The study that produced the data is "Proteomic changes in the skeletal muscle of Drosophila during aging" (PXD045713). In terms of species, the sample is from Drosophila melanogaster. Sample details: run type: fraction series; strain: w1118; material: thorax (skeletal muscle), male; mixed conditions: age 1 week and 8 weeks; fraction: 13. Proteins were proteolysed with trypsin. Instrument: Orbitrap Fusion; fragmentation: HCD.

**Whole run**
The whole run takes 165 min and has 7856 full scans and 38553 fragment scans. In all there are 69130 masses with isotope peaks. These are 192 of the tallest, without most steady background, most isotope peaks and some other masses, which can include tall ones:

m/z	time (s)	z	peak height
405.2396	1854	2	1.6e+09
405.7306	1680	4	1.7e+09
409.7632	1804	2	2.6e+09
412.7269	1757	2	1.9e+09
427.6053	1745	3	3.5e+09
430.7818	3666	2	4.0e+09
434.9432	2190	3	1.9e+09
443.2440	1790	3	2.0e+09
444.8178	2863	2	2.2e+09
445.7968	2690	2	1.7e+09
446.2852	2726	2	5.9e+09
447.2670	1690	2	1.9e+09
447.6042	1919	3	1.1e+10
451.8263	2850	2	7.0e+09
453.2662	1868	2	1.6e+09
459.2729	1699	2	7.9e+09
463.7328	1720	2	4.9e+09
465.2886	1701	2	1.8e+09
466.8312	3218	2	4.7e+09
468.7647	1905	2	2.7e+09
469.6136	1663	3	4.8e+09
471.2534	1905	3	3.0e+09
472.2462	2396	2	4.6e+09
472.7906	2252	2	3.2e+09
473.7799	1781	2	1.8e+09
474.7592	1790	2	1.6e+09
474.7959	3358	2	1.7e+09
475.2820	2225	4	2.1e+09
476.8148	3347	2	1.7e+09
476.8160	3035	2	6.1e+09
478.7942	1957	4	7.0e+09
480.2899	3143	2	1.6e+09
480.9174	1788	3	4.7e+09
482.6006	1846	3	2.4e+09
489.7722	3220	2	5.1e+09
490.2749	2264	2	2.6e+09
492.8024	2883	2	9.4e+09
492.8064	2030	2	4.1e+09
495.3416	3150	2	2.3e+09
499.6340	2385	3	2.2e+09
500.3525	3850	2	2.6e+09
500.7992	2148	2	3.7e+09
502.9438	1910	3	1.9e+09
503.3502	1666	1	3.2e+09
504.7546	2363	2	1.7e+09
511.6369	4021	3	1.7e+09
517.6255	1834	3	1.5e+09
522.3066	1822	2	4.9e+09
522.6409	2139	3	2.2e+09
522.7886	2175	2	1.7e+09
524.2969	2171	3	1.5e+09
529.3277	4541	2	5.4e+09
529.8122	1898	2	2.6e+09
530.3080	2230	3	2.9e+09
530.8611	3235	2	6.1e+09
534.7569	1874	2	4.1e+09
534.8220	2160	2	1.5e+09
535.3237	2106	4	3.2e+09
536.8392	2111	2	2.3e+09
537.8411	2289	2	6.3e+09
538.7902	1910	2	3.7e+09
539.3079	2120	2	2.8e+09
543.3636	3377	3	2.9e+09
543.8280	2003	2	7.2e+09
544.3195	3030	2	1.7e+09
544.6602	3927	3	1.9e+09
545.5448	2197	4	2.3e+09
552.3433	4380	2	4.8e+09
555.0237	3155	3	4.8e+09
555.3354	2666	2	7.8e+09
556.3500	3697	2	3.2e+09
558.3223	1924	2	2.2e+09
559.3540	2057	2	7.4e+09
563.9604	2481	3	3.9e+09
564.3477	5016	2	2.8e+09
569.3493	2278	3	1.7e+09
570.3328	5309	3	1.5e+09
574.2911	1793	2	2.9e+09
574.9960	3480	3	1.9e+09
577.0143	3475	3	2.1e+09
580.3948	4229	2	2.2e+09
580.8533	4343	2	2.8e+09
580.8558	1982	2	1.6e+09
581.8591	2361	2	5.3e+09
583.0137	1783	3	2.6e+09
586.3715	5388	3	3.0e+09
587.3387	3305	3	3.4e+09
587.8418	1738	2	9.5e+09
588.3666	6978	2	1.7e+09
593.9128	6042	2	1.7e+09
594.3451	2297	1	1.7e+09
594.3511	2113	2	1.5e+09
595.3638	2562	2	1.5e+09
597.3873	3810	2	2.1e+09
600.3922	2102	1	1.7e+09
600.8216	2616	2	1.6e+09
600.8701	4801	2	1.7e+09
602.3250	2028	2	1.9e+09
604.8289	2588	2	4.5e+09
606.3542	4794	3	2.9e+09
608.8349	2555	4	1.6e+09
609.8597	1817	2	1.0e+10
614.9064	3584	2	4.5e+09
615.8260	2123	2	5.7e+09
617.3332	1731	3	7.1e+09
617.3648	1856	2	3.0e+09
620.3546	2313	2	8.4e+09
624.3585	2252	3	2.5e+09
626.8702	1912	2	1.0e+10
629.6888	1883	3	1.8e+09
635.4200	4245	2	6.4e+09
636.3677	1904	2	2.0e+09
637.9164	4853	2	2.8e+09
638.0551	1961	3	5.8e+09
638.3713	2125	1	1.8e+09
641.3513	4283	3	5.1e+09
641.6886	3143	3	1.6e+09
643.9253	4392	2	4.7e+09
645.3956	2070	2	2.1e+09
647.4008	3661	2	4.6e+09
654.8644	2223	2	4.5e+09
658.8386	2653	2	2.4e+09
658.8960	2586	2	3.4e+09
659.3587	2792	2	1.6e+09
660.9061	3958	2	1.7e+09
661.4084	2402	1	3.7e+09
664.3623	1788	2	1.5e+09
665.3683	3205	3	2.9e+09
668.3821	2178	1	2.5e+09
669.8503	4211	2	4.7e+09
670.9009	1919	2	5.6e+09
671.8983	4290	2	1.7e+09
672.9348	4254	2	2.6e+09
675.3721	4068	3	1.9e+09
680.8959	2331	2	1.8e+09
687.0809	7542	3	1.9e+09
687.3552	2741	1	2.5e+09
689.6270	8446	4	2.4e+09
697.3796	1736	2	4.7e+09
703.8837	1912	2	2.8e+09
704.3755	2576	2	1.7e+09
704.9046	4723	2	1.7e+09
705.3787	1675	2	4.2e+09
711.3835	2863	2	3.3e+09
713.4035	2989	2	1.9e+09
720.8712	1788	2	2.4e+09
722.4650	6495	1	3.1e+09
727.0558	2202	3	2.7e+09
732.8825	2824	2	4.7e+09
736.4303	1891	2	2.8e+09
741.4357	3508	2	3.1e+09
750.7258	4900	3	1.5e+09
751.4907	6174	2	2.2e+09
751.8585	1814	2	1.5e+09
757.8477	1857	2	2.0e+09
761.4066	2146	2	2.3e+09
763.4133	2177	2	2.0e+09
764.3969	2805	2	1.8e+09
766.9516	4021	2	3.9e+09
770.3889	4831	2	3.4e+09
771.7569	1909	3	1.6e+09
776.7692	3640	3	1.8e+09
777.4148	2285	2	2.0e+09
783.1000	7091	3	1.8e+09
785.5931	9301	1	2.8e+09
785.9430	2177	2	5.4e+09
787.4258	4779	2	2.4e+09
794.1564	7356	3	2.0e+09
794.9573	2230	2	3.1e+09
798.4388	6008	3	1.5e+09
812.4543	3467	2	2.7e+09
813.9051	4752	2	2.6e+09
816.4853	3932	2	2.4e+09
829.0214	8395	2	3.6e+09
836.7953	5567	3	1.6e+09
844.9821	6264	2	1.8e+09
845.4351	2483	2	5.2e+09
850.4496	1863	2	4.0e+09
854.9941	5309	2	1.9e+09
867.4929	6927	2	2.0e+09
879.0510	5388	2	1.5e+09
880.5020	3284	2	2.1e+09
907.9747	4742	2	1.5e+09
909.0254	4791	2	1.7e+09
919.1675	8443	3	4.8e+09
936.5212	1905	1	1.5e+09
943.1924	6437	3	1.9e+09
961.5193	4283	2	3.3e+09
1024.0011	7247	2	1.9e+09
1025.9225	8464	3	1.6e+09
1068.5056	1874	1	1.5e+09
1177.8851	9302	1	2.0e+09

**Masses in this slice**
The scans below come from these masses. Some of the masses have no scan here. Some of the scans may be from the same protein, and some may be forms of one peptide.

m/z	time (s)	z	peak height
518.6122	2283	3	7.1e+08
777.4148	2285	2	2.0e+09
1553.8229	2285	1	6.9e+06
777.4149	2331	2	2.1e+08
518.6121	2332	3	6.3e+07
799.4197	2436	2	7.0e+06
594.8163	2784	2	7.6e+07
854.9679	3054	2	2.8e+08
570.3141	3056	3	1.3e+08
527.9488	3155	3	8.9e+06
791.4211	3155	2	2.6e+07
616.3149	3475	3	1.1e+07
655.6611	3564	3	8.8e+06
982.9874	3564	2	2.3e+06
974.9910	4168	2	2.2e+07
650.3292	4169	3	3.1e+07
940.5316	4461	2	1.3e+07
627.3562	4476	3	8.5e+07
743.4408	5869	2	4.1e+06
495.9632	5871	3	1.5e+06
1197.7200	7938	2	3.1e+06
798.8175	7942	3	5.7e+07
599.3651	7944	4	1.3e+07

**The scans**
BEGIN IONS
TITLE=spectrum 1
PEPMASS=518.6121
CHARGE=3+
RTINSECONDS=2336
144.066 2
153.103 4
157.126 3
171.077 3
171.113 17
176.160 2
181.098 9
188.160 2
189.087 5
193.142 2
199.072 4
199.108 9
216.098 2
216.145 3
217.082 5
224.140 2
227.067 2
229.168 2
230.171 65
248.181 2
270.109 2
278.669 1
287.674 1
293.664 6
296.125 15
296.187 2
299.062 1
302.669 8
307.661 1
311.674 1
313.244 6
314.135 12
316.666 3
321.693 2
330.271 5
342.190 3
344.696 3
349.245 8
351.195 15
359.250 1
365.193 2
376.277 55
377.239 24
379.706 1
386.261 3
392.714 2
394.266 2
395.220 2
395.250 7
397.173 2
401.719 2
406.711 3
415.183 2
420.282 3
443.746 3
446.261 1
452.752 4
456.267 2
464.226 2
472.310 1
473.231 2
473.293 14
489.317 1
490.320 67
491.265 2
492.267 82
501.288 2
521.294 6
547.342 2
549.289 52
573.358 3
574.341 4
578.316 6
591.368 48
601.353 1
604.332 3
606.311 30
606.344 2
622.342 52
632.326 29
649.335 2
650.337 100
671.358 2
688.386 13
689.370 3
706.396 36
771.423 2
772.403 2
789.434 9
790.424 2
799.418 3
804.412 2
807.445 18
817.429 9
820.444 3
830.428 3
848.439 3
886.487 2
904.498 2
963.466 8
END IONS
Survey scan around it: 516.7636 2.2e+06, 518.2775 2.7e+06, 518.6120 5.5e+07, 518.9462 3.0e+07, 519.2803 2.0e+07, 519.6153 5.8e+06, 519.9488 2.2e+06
Best candidate: (+229.16)-FDGTPTDTNK(+229.16) (prob. 99%)
Source protein: Glutamine synthetase 2 cytoplasmic (Gs2, P20478)
Peak labels:
internal-TP-CO: 171.113
internal-TP-H2O: 181.098
internal-TD-CO: 189.087
internal-TD-H2O: 199.072
internal-TP: 199.108
internal-TN: 216.098
internal-TD: 217.082
whole tag: 230.171
y3-NH3^2: 287.674
internal-PTD-H2O: 296.125
y3^2: 296.187
internal-PTD: 314.135
y4-H2O^2: 344.696
a1: 349.245
y1-NH3: 359.250
y1: 376.277
b1: 377.239
y5-H2O^2: 395.220
internal-TPTD: 415.183
y6-H2O^2: 443.746
y6^2: 452.752
y2-H2O: 472.310
y2-NH3: 473.293
y2: 490.320
b2: 492.267
a3: 521.294
b3: 549.289
y3-H2O: 573.358
y3-NH3: 574.341
y3: 591.368
a4: 622.342
b4-H2O: 632.326
b4: 650.337
y4-H2O: 688.386
y4-NH3: 689.370
y4: 706.396
y5-H2O: 789.434
y5-NH3: 790.424
y5: 807.445
a6: 820.444
b6-H2O: 830.428
b6: 848.439
y6-H2O: 886.487
y6: 904.498
b7: 963.466

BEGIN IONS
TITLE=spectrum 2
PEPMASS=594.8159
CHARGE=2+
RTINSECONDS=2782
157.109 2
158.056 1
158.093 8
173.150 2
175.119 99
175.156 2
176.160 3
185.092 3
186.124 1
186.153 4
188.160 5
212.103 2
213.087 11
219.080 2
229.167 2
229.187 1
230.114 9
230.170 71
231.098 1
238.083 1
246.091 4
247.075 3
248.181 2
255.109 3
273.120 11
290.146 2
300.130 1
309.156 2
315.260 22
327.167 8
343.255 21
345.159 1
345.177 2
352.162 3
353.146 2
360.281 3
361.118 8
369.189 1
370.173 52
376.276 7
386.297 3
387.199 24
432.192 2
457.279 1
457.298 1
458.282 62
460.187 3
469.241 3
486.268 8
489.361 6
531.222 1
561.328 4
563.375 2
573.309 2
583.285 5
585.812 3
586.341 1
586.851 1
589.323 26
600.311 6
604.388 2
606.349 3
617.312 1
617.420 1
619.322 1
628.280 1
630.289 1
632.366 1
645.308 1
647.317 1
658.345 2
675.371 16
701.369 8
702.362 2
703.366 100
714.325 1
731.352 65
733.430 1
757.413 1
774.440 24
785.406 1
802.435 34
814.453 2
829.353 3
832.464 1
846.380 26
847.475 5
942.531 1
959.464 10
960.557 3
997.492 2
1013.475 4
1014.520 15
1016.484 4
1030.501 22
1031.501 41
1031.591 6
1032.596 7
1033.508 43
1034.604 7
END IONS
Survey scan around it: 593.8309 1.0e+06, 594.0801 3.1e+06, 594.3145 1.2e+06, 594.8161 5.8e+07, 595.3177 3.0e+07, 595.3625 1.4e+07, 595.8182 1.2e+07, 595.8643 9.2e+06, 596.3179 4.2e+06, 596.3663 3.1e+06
Best candidate: (+229.16)-IDMNVPDR (prob. 99%)
Source protein: Transport and Golgi organization protein 11 (Tango11, Q961C9)
Peak labels:
y1-H2O: 157.109
y1-NH3: 158.093
y1: 175.119
internal-PD-CO: 185.092
internal-PD: 213.087
internal-DM-CO: 219.080
whole tag: 230.170
internal-MN: 246.091
internal-DM: 247.075
y2-NH3: 273.120
y2: 290.146
a1: 315.260
b1: 343.255
internal-MNV: 345.159
internal-DMN: 361.118
y3-H2O: 369.189
y3-NH3: 370.173
y3: 387.199
b2: 458.282
internal-DMNV: 460.187
y4-NH3: 469.241
y4: 486.268
a3: 561.328
y5-NH3: 583.285
prec-H2O^2: 585.812
b3: 589.323
y5: 600.311
a4: 675.371
b4: 703.366
y6-NH3: 714.325
y6: 731.352
a5: 774.440
b5-NH3: 785.406
b5: 802.435
y7-NH3: 829.353
y7: 846.380
b7-NH3: 997.492
b7: 1014.520

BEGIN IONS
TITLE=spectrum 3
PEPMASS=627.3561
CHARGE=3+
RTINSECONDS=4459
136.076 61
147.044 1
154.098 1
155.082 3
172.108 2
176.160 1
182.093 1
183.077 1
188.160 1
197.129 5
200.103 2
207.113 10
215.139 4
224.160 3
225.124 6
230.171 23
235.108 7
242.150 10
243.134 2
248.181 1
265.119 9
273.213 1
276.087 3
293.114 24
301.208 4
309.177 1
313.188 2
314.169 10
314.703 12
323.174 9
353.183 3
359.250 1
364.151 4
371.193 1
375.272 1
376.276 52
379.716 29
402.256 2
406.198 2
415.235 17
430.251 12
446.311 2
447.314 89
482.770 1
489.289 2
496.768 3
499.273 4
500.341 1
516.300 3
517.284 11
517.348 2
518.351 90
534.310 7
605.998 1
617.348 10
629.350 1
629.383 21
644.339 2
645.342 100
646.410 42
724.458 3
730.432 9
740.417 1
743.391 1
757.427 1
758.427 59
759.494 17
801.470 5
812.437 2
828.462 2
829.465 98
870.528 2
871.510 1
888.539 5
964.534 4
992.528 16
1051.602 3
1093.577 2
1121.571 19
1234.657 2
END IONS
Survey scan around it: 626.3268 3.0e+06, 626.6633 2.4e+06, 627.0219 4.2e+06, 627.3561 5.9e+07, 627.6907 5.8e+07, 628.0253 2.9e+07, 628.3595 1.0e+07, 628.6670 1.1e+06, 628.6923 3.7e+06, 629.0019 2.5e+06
Best candidate: (+229.16)-AESQLAYELQAAK(+229.16) (prob. 99%)
Source protein: Flotillin-2 (Flo2, O61492)
Peak labels:
Imm-Y: 136.076
internal-QA-CO: 172.108
internal-QA: 200.103
internal-AY-CO: 207.113
internal-EL-CO: 215.139
y2^2: 224.160
internal-EL-H2O: 225.124
whole tag: 230.171
internal-AY: 235.108
internal-QL: 242.150
internal-EL: 243.134
internal-YE-CO: 265.119
a1: 273.213
internal-YE: 293.114
b1: 301.208
internal-QLA: 313.188
internal-ELQ-H2O: 353.183
y1-NH3: 359.250
internal-AYE: 364.151
internal-ELQ: 371.193
y1: 376.276
a2: 402.256
internal-YEL: 406.198
b2: 430.251
y2: 447.314
a3: 489.289
b3-H2O: 499.273
y3-H2O: 500.341
b3: 517.284
y3: 518.351
a4: 617.348
y4-NH3: 629.383
b4: 645.342
y4: 646.410
a5: 730.432
b5-H2O: 740.417
b5: 758.427
y5: 759.494
a6: 801.470
b6-NH3: 812.437
b6: 829.465
y6-H2O: 870.528
y6-NH3: 871.510
y6: 888.539
a7: 964.534
b7: 992.528
y7: 1051.602
a8: 1093.577
b8: 1121.571
b9: 1234.657

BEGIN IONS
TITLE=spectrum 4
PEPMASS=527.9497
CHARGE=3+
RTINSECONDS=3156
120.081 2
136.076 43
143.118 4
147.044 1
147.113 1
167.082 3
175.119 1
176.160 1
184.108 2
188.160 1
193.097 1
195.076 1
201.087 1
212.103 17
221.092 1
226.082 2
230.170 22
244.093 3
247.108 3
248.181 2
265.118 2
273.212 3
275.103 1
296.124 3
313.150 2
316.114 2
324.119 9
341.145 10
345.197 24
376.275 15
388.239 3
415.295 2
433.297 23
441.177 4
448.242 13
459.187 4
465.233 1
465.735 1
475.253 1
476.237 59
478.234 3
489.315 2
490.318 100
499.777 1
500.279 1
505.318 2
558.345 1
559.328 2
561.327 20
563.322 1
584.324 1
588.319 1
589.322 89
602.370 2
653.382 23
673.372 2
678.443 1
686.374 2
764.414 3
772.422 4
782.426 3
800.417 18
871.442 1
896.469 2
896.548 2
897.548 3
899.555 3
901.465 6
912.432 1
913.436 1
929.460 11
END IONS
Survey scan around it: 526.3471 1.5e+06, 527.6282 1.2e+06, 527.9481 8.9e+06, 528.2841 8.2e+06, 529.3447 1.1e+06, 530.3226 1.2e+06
Best candidate: (+229.16)-DMLPNEYGGK(+229.16) (prob. 99%)
Source protein: RH61816p (Dmel\CG3091, Q9W503)
Peak labels:
Imm-Y: 136.076
internal-PN-CO: 184.108
internal-YG-CO: 193.097
internal-PN: 212.103
internal-YG: 221.092
internal-NE-H2O: 226.082
whole tag: 230.170
internal-NE: 244.093
internal-PNE: 341.145
b1: 345.197
y1: 376.275
y2: 433.297
a2: 448.242
b2: 476.237
y3: 490.318
a3: 561.327
b3: 589.322
y4: 653.382
b4: 686.374
y5-H2O: 764.414
a5: 772.422
y5: 782.426
b5: 800.417
y6: 896.469
a6: 901.465
b6-NH3: 912.432
b6-NH3 isotope: 913.436
b6: 929.460

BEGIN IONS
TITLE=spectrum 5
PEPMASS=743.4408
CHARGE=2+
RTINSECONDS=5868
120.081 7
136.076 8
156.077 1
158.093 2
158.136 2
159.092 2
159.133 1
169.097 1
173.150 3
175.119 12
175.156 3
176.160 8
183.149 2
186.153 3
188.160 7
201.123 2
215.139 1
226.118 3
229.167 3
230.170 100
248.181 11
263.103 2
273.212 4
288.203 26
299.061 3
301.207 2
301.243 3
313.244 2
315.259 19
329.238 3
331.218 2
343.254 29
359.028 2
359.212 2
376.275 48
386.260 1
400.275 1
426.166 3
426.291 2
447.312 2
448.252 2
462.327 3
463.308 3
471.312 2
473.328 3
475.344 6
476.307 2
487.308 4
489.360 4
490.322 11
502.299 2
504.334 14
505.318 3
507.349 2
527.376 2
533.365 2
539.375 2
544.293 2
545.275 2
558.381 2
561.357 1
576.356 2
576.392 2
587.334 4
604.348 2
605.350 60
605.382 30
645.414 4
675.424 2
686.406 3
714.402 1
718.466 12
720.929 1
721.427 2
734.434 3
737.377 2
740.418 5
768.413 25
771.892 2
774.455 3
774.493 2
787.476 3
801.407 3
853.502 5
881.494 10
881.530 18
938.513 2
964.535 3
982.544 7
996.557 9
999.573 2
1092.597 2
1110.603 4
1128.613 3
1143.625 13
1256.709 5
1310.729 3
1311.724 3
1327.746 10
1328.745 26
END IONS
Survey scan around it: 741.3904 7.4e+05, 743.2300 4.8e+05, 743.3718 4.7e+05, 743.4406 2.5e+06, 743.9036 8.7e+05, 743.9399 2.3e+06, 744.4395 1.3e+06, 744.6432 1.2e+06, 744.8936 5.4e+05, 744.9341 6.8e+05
Best candidate: (+229.16)-LFDYITQK(+229.16) (prob. 99%)
Source protein: FACT complex subunit Ssrp1 (Ssrp, Q05344)
Peak labels:
Imm-F: 120.081
Imm-Y: 136.076
internal-IT: 215.139
whole tag: 230.170
internal-FD: 263.103
a1: 315.259
b1: 343.254
y1: 376.275
internal-FDY: 426.166
a2: 462.327
y2-NH3: 487.308
b2: 490.322
y2: 504.334
b3-H2O: 587.334
b3: 605.350
y3: 605.382
y4: 718.466
prec-H2O^2: 734.434
a4: 740.418
b4: 768.413
a5: 853.502
b5: 881.494
y5: 881.530
b6-H2O: 964.535
b6: 982.544
y6: 996.557
b7-H2O: 1092.597
b7: 1110.603
y7: 1143.625

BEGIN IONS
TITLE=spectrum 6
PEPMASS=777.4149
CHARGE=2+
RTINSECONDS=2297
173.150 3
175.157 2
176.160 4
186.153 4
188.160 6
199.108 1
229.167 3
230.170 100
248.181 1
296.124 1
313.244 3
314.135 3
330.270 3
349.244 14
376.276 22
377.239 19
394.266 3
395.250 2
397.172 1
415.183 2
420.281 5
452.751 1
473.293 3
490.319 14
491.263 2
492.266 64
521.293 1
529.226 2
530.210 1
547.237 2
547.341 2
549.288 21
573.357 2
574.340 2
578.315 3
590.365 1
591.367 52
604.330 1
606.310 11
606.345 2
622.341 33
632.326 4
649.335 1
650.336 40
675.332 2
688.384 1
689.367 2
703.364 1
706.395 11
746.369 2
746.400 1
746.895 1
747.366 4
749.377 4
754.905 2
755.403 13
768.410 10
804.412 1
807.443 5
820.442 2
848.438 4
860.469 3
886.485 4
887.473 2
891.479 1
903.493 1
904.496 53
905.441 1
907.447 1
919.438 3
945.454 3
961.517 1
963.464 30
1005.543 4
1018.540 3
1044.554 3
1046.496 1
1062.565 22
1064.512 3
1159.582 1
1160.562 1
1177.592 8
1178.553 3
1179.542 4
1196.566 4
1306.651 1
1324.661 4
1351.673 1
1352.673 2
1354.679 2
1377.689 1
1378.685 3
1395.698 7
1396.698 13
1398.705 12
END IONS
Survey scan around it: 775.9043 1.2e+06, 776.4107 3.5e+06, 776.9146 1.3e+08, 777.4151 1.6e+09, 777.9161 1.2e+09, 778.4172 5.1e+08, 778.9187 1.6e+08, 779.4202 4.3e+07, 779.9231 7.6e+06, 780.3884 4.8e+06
Same neutral mass as scan 1, in a different charge state. Shared peaks include scan 1's b7, y1, y2, y3, y4, y5, y6 and y6^2.
Best candidate: (+229.16)-FDGTPTDTNK(+229.16) (prob. 99%)
Source protein: Glutamine synthetase 2 cytoplasmic (Gs2, P20478)
Peak labels:
internal-TP: 199.108
whole tag: 230.170
internal-PTD-H2O: 296.124
internal-PTD: 314.135
a1: 349.244
y1: 376.276
b1: 377.239
internal-TPTD: 415.183
y6^2: 452.751
y2-NH3: 473.293
y2: 490.319
b2: 492.266
a3: 521.293
internal-PTDTN: 529.226
b3: 549.288
y3-H2O: 573.357
y3-NH3: 574.340
y3: 591.367
a4: 622.341
b4-H2O: 632.326
b4: 650.336
y4-H2O: 688.384
y4-NH3: 689.367
y4: 706.395
prec-H2O^2: 768.410
y5: 807.443
a6: 820.442
b6: 848.438
y6-H2O: 886.485
y6-NH3: 887.473
y6: 904.496
b7-H2O: 945.454
b7: 963.464
y7: 1005.543
y8-H2O: 1044.554
b8-H2O: 1046.496
y8: 1062.565
b8: 1064.512
y9-H2O: 1159.582
y9: 1177.592
b9: 1178.553

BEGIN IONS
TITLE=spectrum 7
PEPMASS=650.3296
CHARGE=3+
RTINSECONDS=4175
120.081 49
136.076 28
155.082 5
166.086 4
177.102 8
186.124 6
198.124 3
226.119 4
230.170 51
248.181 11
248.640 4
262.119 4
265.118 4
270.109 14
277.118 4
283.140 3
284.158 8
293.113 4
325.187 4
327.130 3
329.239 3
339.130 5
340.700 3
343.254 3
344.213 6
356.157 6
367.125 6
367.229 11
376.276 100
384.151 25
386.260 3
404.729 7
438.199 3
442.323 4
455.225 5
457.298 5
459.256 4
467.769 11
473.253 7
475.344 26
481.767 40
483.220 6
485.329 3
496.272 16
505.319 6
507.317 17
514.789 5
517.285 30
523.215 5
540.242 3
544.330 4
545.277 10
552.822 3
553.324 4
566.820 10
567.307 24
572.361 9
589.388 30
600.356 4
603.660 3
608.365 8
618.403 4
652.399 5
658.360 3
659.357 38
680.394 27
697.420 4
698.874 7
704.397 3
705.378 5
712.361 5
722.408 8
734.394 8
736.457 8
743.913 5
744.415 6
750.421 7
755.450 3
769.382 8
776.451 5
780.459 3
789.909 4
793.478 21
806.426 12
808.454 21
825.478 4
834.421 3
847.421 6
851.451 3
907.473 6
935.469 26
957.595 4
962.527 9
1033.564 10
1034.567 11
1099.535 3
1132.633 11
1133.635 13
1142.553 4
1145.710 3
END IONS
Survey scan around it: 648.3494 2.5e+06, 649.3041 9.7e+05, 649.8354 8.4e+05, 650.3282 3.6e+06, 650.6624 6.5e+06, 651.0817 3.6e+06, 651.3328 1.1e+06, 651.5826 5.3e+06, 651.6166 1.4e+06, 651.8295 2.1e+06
Best candidate: (+229.16)-NLSDFEYENTMK(+229.16) (prob. 99%)
Source protein: RE14391p (Sec63, Q9VS57)
Peak labels:
Imm-F: 120.081
Imm-Y: 136.076
whole tag: 230.170
b1: 344.213
y1: 376.276
b2: 457.298
y2: 507.317
b3: 544.330
y3: 608.365
b4: 659.357
y4-H2O: 704.397
y4-NH3: 705.378
y4: 722.408
b5: 806.426
y5-NH3: 834.421
y5: 851.451
a6: 907.473
b6: 935.469

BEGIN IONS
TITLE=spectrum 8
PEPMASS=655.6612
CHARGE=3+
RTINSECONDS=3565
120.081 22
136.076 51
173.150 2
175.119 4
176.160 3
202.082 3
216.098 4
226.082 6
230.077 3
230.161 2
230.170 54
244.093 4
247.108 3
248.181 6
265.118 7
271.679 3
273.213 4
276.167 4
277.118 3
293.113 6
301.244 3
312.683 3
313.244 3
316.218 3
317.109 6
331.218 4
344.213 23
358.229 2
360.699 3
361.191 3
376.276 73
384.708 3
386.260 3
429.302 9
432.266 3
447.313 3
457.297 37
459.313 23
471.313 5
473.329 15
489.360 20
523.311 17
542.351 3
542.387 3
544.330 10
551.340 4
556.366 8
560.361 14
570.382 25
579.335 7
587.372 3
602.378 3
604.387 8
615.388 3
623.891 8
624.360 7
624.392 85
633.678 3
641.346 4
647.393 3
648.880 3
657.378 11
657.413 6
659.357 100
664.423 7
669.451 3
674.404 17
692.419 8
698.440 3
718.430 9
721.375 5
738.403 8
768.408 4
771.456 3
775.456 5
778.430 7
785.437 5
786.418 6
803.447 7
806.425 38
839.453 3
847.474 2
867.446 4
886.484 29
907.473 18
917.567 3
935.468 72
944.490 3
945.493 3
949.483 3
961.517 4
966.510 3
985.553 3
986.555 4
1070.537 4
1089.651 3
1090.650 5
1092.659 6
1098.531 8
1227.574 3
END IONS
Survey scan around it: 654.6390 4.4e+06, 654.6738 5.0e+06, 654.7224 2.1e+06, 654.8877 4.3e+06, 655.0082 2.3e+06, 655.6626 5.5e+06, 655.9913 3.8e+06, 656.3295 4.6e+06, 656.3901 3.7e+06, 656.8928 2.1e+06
Against scan 7, the neutral mass is about 15.99 Da heavier. Recurring here: scan 7's b1, b2, b3, b4, b5, b6 and y1. Moved by the same mass: that scan's y2 to 523.311, y3 to 624.360, y4 to 738.403, y5 to 867.446.
Best candidate: (+229.16)-NLSDFEYENTM(+15.99)K(+229.16) (prob. 99%)
Source protein: RE14391p (Sec63, Q9VS57)
Peak labels:
Imm-F: 120.081
Imm-Y: 136.076
internal-NT: 216.098
internal-EN-H2O: 226.082
whole tag: 230.170
internal-EN: 244.093
internal-EY-CO: 265.118
internal-FE: 277.118
internal-EY: 293.113
y3^2: 312.683
a1: 316.218
b1: 344.213
y4-H2O^2: 360.699
y4-NH3^2: 361.191
y1: 376.276
a2: 429.302
b2: 457.297
y2-CH4SO: 459.313
y2: 523.311
b3: 544.330
y3-CH4SO: 560.361
y3: 624.360
b4-H2O: 641.346
b4: 659.357
y4-CH4SO: 674.404
y4-NH3: 721.375
y4: 738.403
a5: 778.430
y5-CH4SO: 803.447
b5: 806.425
y5: 867.446
a6: 907.473
b6: 935.468
y6-CH4SO: 966.510
a7: 1070.537
b7: 1098.531
b8: 1227.574

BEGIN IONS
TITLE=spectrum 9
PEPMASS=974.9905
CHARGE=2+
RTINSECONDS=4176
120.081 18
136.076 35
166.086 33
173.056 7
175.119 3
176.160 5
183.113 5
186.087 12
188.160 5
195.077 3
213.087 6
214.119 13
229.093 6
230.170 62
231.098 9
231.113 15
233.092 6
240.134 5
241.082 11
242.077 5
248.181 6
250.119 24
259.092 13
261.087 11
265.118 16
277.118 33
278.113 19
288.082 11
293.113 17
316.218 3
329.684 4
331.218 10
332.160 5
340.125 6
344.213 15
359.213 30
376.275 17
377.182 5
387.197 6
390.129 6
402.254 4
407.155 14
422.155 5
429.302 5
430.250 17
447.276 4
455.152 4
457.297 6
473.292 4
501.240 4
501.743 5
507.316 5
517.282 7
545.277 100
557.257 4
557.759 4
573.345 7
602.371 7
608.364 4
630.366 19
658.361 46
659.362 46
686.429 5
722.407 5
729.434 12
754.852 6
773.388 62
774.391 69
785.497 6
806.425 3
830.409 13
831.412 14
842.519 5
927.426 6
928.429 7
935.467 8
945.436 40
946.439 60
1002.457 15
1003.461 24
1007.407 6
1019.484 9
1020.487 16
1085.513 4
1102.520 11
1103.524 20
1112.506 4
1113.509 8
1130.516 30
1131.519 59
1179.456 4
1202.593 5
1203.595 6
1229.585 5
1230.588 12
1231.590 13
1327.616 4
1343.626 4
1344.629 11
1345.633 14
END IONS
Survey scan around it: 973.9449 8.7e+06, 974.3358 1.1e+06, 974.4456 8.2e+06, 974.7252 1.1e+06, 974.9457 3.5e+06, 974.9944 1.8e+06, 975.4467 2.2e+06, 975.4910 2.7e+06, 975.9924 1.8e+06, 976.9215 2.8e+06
The same neutral mass as scan 7, in a different charge state and at about the same time. The peaks in common include that scan's b2, b4, b5, b6, y1, y2, y3 and y4.
Best candidate: (+229.16)-NLSDFEYENTMK(+229.16) (prob. 90%)
Source protein: RE14391p (Sec63, Q9VS57)
Peak labels:
Imm-F: 120.081
Imm-Y: 136.076
whole tag: 230.170
a1: 316.218
b1: 344.213
y1: 376.275
a2: 429.302
b2: 457.297
y2: 507.316
y3: 608.364
b4: 659.362
y4: 722.407
b5: 806.425
b6: 935.467

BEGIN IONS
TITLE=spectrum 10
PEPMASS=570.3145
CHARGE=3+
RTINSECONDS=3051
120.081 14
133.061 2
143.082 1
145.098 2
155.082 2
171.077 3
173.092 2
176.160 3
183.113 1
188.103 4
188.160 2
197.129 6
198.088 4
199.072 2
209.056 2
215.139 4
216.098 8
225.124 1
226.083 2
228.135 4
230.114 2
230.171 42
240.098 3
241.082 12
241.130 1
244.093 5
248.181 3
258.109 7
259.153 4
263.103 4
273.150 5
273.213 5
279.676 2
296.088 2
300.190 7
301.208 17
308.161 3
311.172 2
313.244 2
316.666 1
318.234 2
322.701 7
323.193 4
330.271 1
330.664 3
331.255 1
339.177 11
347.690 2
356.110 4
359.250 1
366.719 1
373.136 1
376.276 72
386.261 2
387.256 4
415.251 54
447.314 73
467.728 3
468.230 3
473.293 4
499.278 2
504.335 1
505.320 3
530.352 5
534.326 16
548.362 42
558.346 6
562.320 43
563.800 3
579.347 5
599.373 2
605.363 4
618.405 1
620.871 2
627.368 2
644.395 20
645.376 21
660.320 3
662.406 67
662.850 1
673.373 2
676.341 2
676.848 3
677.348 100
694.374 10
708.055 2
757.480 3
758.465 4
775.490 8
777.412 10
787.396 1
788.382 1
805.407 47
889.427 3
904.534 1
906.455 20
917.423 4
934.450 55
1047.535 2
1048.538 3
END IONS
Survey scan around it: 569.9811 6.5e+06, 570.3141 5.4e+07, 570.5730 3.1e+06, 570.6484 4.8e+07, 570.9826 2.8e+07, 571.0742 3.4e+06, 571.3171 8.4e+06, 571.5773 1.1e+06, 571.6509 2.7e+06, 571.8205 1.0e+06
Best candidate: (+229.16)-ANFDQEINTAK(+229.16) (prob. 99%)
Source protein: Flotillin-2 (Flo2, O61492)
Peak labels:
Imm-F: 120.081
internal-TA-CO: 145.098
internal-TA-H2O: 155.082
internal-TA: 173.092
internal-NT-CO: 188.103
internal-NT-H2O: 198.088
internal-NT: 216.098
internal-IN: 228.135
internal-QE-CO: 230.114
whole tag: 230.171
internal-QE-H2O: 240.098
internal-DQ: 244.093
internal-QE: 258.109
internal-FD: 263.103
a1: 273.213
b1: 301.208
y4-H2O^2: 322.701
y4-NH3^2: 323.193
y1-NH3: 359.250
internal-DQE: 373.136
y1: 376.276
a2: 387.256
b2: 415.251
y2: 447.314
y3-H2O: 530.352
a3: 534.326
y3: 548.362
b3: 562.320
y4-H2O: 644.395
y4-NH3: 645.376
b4-NH3: 660.320
y4: 662.406
b4: 677.348
y5-H2O: 757.480
y5-NH3: 758.465
y5: 775.490
a5: 777.412
b5-H2O: 787.396
b5-NH3: 788.382
b5: 805.407
y6: 904.534
a6: 906.455
b6-NH3: 917.423
b6: 934.450
b7: 1047.535
b7 isotope: 1048.538

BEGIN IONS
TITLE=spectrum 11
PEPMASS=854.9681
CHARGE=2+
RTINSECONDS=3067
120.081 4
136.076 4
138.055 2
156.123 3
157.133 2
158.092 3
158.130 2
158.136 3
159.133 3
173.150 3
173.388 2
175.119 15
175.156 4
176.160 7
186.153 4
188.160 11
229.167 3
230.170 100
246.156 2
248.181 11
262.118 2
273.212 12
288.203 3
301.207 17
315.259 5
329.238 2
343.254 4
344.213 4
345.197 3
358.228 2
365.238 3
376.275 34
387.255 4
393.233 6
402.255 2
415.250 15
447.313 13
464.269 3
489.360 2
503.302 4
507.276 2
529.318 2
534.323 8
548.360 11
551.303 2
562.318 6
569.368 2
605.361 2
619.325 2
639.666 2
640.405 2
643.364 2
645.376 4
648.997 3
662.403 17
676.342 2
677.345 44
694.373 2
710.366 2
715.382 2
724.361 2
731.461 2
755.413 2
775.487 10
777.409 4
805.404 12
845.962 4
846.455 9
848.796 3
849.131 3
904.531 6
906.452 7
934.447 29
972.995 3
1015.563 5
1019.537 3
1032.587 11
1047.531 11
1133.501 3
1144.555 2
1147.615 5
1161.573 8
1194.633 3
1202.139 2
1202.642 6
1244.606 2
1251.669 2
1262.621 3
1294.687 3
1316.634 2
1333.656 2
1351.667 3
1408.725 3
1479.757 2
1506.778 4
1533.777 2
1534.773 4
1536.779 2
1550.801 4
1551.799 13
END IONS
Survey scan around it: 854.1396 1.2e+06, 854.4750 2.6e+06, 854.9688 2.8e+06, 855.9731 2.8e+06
The same neutral mass as scan 10, at another charge and at about the same time. The peaks in common include scan 10's b6, b7, y1, y2, y3, y4, y5 and y6.
Best candidate: (+229.16)-ANFDQEINTAK(+229.16) (prob. 99%)
Source protein: Flotillin-2 (Flo2, O61492)
Peak labels:
Imm-F: 120.081
whole tag: 230.170
internal-NF: 262.118
a1: 273.212
b1: 301.207
y1: 376.275
a2: 387.255
b2: 415.250
y2: 447.313
a3: 534.323
y3: 548.360
b3: 562.318
y4-NH3: 645.376
y4: 662.403
b4: 677.345
y5: 775.487
a5: 777.409
b5: 805.404
prec-H2O^2: 845.962
prec-NH3^2: 846.455
y6: 904.531
a6: 906.452
b6: 934.447
y7-NH3: 1015.563
a7: 1019.537
y7: 1032.587
b7: 1047.531
b8-NH3: 1144.555
y8: 1147.615
b8: 1161.573
b9-H2O: 1244.606
b9: 1262.621
y9: 1294.687
b10-NH3: 1316.634
b10: 1333.656
y10: 1408.725

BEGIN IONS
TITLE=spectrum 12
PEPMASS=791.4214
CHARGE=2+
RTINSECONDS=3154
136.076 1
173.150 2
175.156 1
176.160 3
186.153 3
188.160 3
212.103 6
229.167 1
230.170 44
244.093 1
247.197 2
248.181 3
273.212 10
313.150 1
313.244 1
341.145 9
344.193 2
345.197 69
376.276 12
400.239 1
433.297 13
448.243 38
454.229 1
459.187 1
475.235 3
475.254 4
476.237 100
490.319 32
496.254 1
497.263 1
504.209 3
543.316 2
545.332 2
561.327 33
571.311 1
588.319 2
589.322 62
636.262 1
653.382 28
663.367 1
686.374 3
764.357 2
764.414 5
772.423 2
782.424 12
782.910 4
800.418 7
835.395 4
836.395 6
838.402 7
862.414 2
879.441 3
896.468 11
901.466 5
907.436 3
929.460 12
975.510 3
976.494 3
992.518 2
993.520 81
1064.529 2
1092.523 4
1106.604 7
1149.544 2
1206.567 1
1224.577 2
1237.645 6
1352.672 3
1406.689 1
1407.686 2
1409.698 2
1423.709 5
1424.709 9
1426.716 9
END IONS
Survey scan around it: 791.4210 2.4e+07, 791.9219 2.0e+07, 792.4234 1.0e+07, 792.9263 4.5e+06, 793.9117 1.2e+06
The same neutral mass as scan 4, at another charge and at about the same time. Recurring here: that scan's b5, b6, y1, y2, y3, y4, y5 and y6.
Best candidate: (+229.16)-DMLPNEYGGK(+229.16) (prob. 99%)
Source protein: RH61816p (Dmel\CG3091, Q9W503)
Peak labels:
Imm-Y: 136.076
internal-PN: 212.103
whole tag: 230.170
internal-NE: 244.093
internal-PNE: 341.145
b1: 345.197
y1: 376.276
y2: 433.297
a2: 448.243
internal-LPNE: 454.229
b2: 476.237
y3: 490.319
y7^2: 497.263
internal-PNEY: 504.209
a3: 561.327
b3-H2O: 571.311
b3: 589.322
y4: 653.382
b4: 686.374
y5-H2O: 764.414
a5: 772.423
y5: 782.424
prec-NH3^2: 782.910
b5: 800.418
y6-NH3: 879.441
y6: 896.468
a6: 901.466
b6: 929.460
y7-H2O: 975.510
y7-NH3: 976.494
y7: 993.520
a7: 1064.529
b7: 1092.523
y8: 1106.604
b8: 1149.544
b9: 1206.567
y9: 1237.645

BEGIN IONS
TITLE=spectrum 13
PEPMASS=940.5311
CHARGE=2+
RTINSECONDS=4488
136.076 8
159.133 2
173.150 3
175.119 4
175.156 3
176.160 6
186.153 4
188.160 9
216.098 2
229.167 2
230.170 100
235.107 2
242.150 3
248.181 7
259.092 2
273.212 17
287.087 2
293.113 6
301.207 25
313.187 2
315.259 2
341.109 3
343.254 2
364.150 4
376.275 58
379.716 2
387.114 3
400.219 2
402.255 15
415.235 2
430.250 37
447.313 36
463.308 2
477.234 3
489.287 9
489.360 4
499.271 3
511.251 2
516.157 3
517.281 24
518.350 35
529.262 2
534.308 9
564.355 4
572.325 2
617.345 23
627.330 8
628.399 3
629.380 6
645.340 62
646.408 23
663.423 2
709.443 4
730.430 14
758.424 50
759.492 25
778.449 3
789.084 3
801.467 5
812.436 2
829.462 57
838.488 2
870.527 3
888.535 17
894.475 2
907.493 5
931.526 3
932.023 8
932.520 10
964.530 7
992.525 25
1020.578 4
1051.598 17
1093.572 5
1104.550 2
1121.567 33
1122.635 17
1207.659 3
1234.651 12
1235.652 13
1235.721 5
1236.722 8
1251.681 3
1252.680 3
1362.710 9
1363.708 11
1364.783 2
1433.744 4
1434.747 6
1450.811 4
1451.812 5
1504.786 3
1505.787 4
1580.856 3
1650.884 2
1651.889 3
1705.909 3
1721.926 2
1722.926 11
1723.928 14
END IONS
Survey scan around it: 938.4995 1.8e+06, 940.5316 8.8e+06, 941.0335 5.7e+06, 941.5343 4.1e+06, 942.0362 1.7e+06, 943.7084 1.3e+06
The same neutral mass as scan 3, at another charge and at about the same time. The peaks in common include that scan's b9, y1, y2, y3, y4, y5, y6 and y7.
Best candidate: (+229.16)-AESQLAYELQAAK(+229.16) (prob. 99%)
Source protein: Flotillin-2 (Flo2, O61492)
Peak labels:
Imm-Y: 136.076
internal-SQ: 216.098
whole tag: 230.170
internal-AY: 235.107
internal-QL: 242.150
a1: 273.212
internal-YE: 293.113
b1: 301.207
internal-QLA: 313.187
internal-AYE: 364.150
y1: 376.275
internal-SQLA: 400.219
a2: 402.255
b2: 430.250
y2: 447.313
internal-LAYE: 477.234
a3: 489.287
b3-H2O: 499.271
b3: 517.281
y3: 518.350
a4: 617.345
b4-H2O: 627.330
y4-H2O: 628.399
y4-NH3: 629.380
b4: 645.340
y4: 646.408
a5: 730.430
b5: 758.424
y5: 759.492
a6: 801.467
b6-NH3: 812.436
b6: 829.462
y6-H2O: 870.527
y6: 888.535
prec-H2O^2: 931.526
prec-NH3^2: 932.023
prec-NH3^2 isotope: 932.520
a7: 964.530
b7: 992.525
y7: 1051.598
a8: 1093.572
b8-NH3: 1104.550
b8: 1121.567
y8: 1122.635
b9: 1234.651
b9 isotope: 1235.652
y9: 1235.721
b10: 1362.710
b10 isotope: 1363.708
b11: 1433.744
b11 isotope: 1434.747
y11: 1450.811
y11 isotope: 1451.812
b12: 1504.786
b12 isotope: 1505.787

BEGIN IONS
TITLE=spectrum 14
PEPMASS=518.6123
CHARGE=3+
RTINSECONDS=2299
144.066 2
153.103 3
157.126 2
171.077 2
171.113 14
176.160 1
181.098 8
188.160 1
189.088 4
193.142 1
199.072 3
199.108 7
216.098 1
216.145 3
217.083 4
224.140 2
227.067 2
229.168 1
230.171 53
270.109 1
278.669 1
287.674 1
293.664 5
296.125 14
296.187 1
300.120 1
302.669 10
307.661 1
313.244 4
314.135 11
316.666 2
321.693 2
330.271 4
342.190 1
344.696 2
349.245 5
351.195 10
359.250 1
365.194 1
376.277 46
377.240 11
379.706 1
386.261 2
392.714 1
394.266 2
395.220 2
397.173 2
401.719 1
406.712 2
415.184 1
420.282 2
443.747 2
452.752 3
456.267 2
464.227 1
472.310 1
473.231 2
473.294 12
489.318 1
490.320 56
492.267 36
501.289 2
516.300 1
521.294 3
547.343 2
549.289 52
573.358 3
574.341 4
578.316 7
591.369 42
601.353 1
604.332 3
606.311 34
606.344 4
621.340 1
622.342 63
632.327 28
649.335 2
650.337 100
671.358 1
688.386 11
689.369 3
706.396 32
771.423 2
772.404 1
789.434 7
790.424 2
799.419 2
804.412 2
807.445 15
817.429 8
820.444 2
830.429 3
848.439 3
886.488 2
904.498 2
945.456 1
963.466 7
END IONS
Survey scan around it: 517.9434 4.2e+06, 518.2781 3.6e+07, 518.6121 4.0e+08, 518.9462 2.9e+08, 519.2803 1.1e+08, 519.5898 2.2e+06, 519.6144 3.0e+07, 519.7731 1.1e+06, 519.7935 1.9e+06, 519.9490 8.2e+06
Same neutral mass as scan 6, at another charge and at about the same time. The peaks in common include that scan's b7, y1, y2, y3, y4, y5, y6 and y6^2.
Best candidate: (+229.16)-FDGTPTDTNK(+229.16) (prob. 99%)
Source protein: Glutamine synthetase 2 cytoplasmic (Gs2, P20478)
Peak labels:
internal-TP-CO: 171.113
internal-TP-H2O: 181.098
internal-TD-CO: 189.088
internal-TD-H2O: 199.072
internal-TP: 199.108
internal-TN: 216.098
internal-TD: 217.083
whole tag: 230.171
y3-NH3^2: 287.674
internal-PTD-H2O: 296.125
y3^2: 296.187
internal-PTD: 314.135
y4-H2O^2: 344.696
a1: 349.245
y1-NH3: 359.250
y1: 376.277
b1: 377.240
y5-H2O^2: 395.220
internal-TPTD: 415.184
y6-H2O^2: 443.747
y6^2: 452.752
y2-H2O: 472.310
y2-NH3: 473.294
y2: 490.320
b2: 492.267
a3: 521.294
b3: 549.289
y3-H2O: 573.358
y3-NH3: 574.341
y3: 591.369
a4: 622.342
b4-H2O: 632.327
b4: 650.337
y4-H2O: 688.386
y4-NH3: 689.369
y4: 706.396
y5-H2O: 789.434
y5-NH3: 790.424
y5: 807.445
a6: 820.444
b6-H2O: 830.429
b6: 848.439
y6-H2O: 886.488
y6: 904.498
b7-H2O: 945.456
b7: 963.466

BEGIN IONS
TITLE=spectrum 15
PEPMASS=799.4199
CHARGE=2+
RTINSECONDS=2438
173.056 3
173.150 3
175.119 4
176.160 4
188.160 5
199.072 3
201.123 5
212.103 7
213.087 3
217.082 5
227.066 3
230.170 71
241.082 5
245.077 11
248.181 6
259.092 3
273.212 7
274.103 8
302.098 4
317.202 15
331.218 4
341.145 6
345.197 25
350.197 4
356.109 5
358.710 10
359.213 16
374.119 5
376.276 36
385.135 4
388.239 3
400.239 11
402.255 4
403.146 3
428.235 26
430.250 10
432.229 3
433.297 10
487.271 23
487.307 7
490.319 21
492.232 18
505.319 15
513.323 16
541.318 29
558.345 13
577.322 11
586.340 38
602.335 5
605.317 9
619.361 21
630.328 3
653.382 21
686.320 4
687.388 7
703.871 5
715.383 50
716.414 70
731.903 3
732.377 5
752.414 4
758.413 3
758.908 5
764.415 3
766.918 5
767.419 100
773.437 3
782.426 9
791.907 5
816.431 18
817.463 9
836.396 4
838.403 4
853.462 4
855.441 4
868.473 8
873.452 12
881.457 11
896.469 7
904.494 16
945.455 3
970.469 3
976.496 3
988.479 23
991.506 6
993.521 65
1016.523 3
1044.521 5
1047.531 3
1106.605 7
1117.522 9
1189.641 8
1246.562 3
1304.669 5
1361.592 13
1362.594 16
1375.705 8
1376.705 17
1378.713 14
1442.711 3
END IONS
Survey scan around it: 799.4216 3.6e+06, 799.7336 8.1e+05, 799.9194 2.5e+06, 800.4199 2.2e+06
Relative to scan 12, this peptide measures about 16.00 Da heavier. Shared peaks include that scan's y1, y2, y3, y4, y5, y6, y7 and y8. Moved by the same mass: that scan's b2 to 492.232, b3 to 605.317, b6 to 945.455.
Best candidate: (+229.16)-DM(+15.99)LPNEYGGK(+229.16) (prob. 99%)
Source protein: RH61816p (Dmel\CG3091, Q9W503)
Peak labels:
whole tag: 230.170
a1: 317.202
internal-PNE: 341.145
b1: 345.197
y1: 376.276
b2-CH4SO: 428.235
y2: 433.297
y3: 490.319
b2: 492.232
b3-CH4SO: 541.318
a3: 577.322
b3: 605.317
y4: 653.382
b5-CH4SO: 752.414
y5-H2O: 764.415
prec-CH4SO^2: 767.419
y5: 782.426
b6-CH4SO: 881.457
y6: 896.469
b6: 945.455
y7-NH3: 976.496
y7: 993.521
b7-CH4SO: 1044.521
y8: 1106.605
y9-CH4SO: 1189.641

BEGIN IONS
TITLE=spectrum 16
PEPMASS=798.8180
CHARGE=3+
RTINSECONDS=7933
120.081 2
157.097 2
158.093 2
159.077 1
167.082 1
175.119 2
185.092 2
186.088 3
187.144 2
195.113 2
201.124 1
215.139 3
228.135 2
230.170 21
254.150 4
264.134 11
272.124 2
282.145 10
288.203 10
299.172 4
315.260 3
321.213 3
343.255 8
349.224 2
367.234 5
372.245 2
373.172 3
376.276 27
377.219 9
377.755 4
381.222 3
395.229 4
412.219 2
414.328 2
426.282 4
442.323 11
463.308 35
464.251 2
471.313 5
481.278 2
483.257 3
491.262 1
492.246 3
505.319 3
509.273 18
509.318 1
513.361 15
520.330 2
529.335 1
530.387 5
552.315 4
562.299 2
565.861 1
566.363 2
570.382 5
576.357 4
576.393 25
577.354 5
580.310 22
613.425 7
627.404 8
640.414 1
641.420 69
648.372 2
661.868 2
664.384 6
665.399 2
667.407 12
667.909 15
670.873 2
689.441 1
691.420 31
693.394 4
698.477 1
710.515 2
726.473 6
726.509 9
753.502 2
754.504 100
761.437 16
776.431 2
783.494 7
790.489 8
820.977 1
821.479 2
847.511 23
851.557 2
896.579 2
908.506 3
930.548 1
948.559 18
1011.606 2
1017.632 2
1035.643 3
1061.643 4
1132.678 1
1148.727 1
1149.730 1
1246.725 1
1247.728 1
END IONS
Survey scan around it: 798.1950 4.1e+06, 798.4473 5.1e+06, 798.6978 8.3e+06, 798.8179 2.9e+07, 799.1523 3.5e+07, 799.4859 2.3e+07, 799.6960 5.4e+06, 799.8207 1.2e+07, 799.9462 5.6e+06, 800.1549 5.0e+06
Best candidate: (+229.16)-LVAQLPPSINALTGVDLSK(+229.16) (prob. 99%)
Source protein: Flotillin-2 (Flo2, O61492)
Peak labels:
internal-GV: 157.097
internal-NA-CO: 158.093
internal-TG: 159.077
internal-PS-H2O: 167.082
internal-PS: 185.092
internal-NA: 186.088
internal-LT-CO: 187.144
internal-PP: 195.113
internal-SI: 201.124
internal-LT: 215.139
internal-IN: 228.135
whole tag: 230.170
internal-PPS-H2O: 264.134
internal-GVD: 272.124
internal-PPS: 282.145
internal-VAQ: 299.172
a1: 315.260
b1: 343.255
internal-TGVD: 373.172
y1: 376.276
internal-LPPS: 395.229
internal-PSIN: 412.219
a2: 414.328
b2: 442.323
y2: 463.308
internal-PSINA: 483.257
internal-PPSIN: 509.273
b3: 513.361
y3: 576.393
internal-PPSINA: 580.310
a4: 613.425
b4: 641.420
y4: 691.420
a5: 726.509
b5: 754.504
y5: 790.489
y14^2: 820.977
y14^2 isotope: 821.479
y6: 847.511
b6: 851.557
y7-H2O: 930.548
y7: 948.559
b8-H2O: 1017.632
b8: 1035.643
y8: 1061.643
y9: 1132.678
b9: 1148.727
b9 isotope: 1149.730
y10: 1246.725
y10 isotope: 1247.728

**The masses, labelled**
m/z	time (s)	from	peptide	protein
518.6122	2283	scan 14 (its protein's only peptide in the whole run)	(+229.16)-FDGTPTDTNK(+229.16)	Gs2 (rests on one peptide)
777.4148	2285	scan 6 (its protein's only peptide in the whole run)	(+229.16)-FDGTPTDTNK(+229.16)	Gs2 (rests on one peptide)
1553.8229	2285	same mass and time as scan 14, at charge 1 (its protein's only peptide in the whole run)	(+229.16)-FDGTPTDTNK(+229.16)	Gs2 (rests on one peptide)
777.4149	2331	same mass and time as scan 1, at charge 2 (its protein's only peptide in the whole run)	(+229.16)-FDGTPTDTNK(+229.16)	Gs2 (rests on one peptide)
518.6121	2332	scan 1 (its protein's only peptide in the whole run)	(+229.16)-FDGTPTDTNK(+229.16)	Gs2 (rests on one peptide)
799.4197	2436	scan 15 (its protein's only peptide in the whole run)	(+229.16)-DM(+15.99)LPNEYGGK(+229.16)	RH61816p (Q9W503) (rests on one peptide)
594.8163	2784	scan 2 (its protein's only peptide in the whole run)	(+229.16)-IDMNVPDR	Tango11 (rests on one peptide)
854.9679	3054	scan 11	(+229.16)-ANFDQEINTAK(+229.16)	Flo2
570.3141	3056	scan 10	(+229.16)-ANFDQEINTAK(+229.16)	Flo2
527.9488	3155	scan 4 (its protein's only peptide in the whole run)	(+229.16)-DMLPNEYGGK(+229.16)	RH61816p (Q9W503) (rests on one peptide)
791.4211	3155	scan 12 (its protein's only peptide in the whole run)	(+229.16)-DMLPNEYGGK(+229.16)	RH61816p (Q9W503) (rests on one peptide)
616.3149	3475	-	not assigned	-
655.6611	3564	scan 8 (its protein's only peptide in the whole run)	(+229.16)-NLSDFEYENTM(+15.99)K(+229.16)	Sec63 (rests on one peptide)
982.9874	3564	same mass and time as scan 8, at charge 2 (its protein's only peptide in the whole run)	(+229.16)-NLSDFEYENTM(+15.99)K(+229.16)	Sec63 (rests on one peptide)
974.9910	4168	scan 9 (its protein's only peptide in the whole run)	(+229.16)-NLSDFEYENTMK(+229.16)	Sec63 (rests on one peptide)
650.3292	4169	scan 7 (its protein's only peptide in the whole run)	(+229.16)-NLSDFEYENTMK(+229.16)	Sec63 (rests on one peptide)
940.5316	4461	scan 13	(+229.16)-AESQLAYELQAAK(+229.16)	Flo2
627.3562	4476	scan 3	(+229.16)-AESQLAYELQAAK(+229.16)	Flo2
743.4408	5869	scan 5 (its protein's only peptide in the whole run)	(+229.16)-LFDYITQK(+229.16)	Ssrp (rests on one peptide)
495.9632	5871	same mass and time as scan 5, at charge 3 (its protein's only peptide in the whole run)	(+229.16)-LFDYITQK(+229.16)	Ssrp (rests on one peptide)
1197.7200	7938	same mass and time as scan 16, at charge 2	(+229.16)-LVAQLPPSINALTGVDLSK(+229.16)	Flo2
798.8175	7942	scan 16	(+229.16)-LVAQLPPSINALTGVDLSK(+229.16)	Flo2
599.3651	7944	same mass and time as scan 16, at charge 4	(+229.16)-LVAQLPPSINALTGVDLSK(+229.16)	Flo2

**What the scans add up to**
- Scans 3, 10, 11, 13 and 16: 3 peptides of Flotillin-2 (Flo2, O61492). These scans cover residues 237-260 and 410-428 of its 438 residues.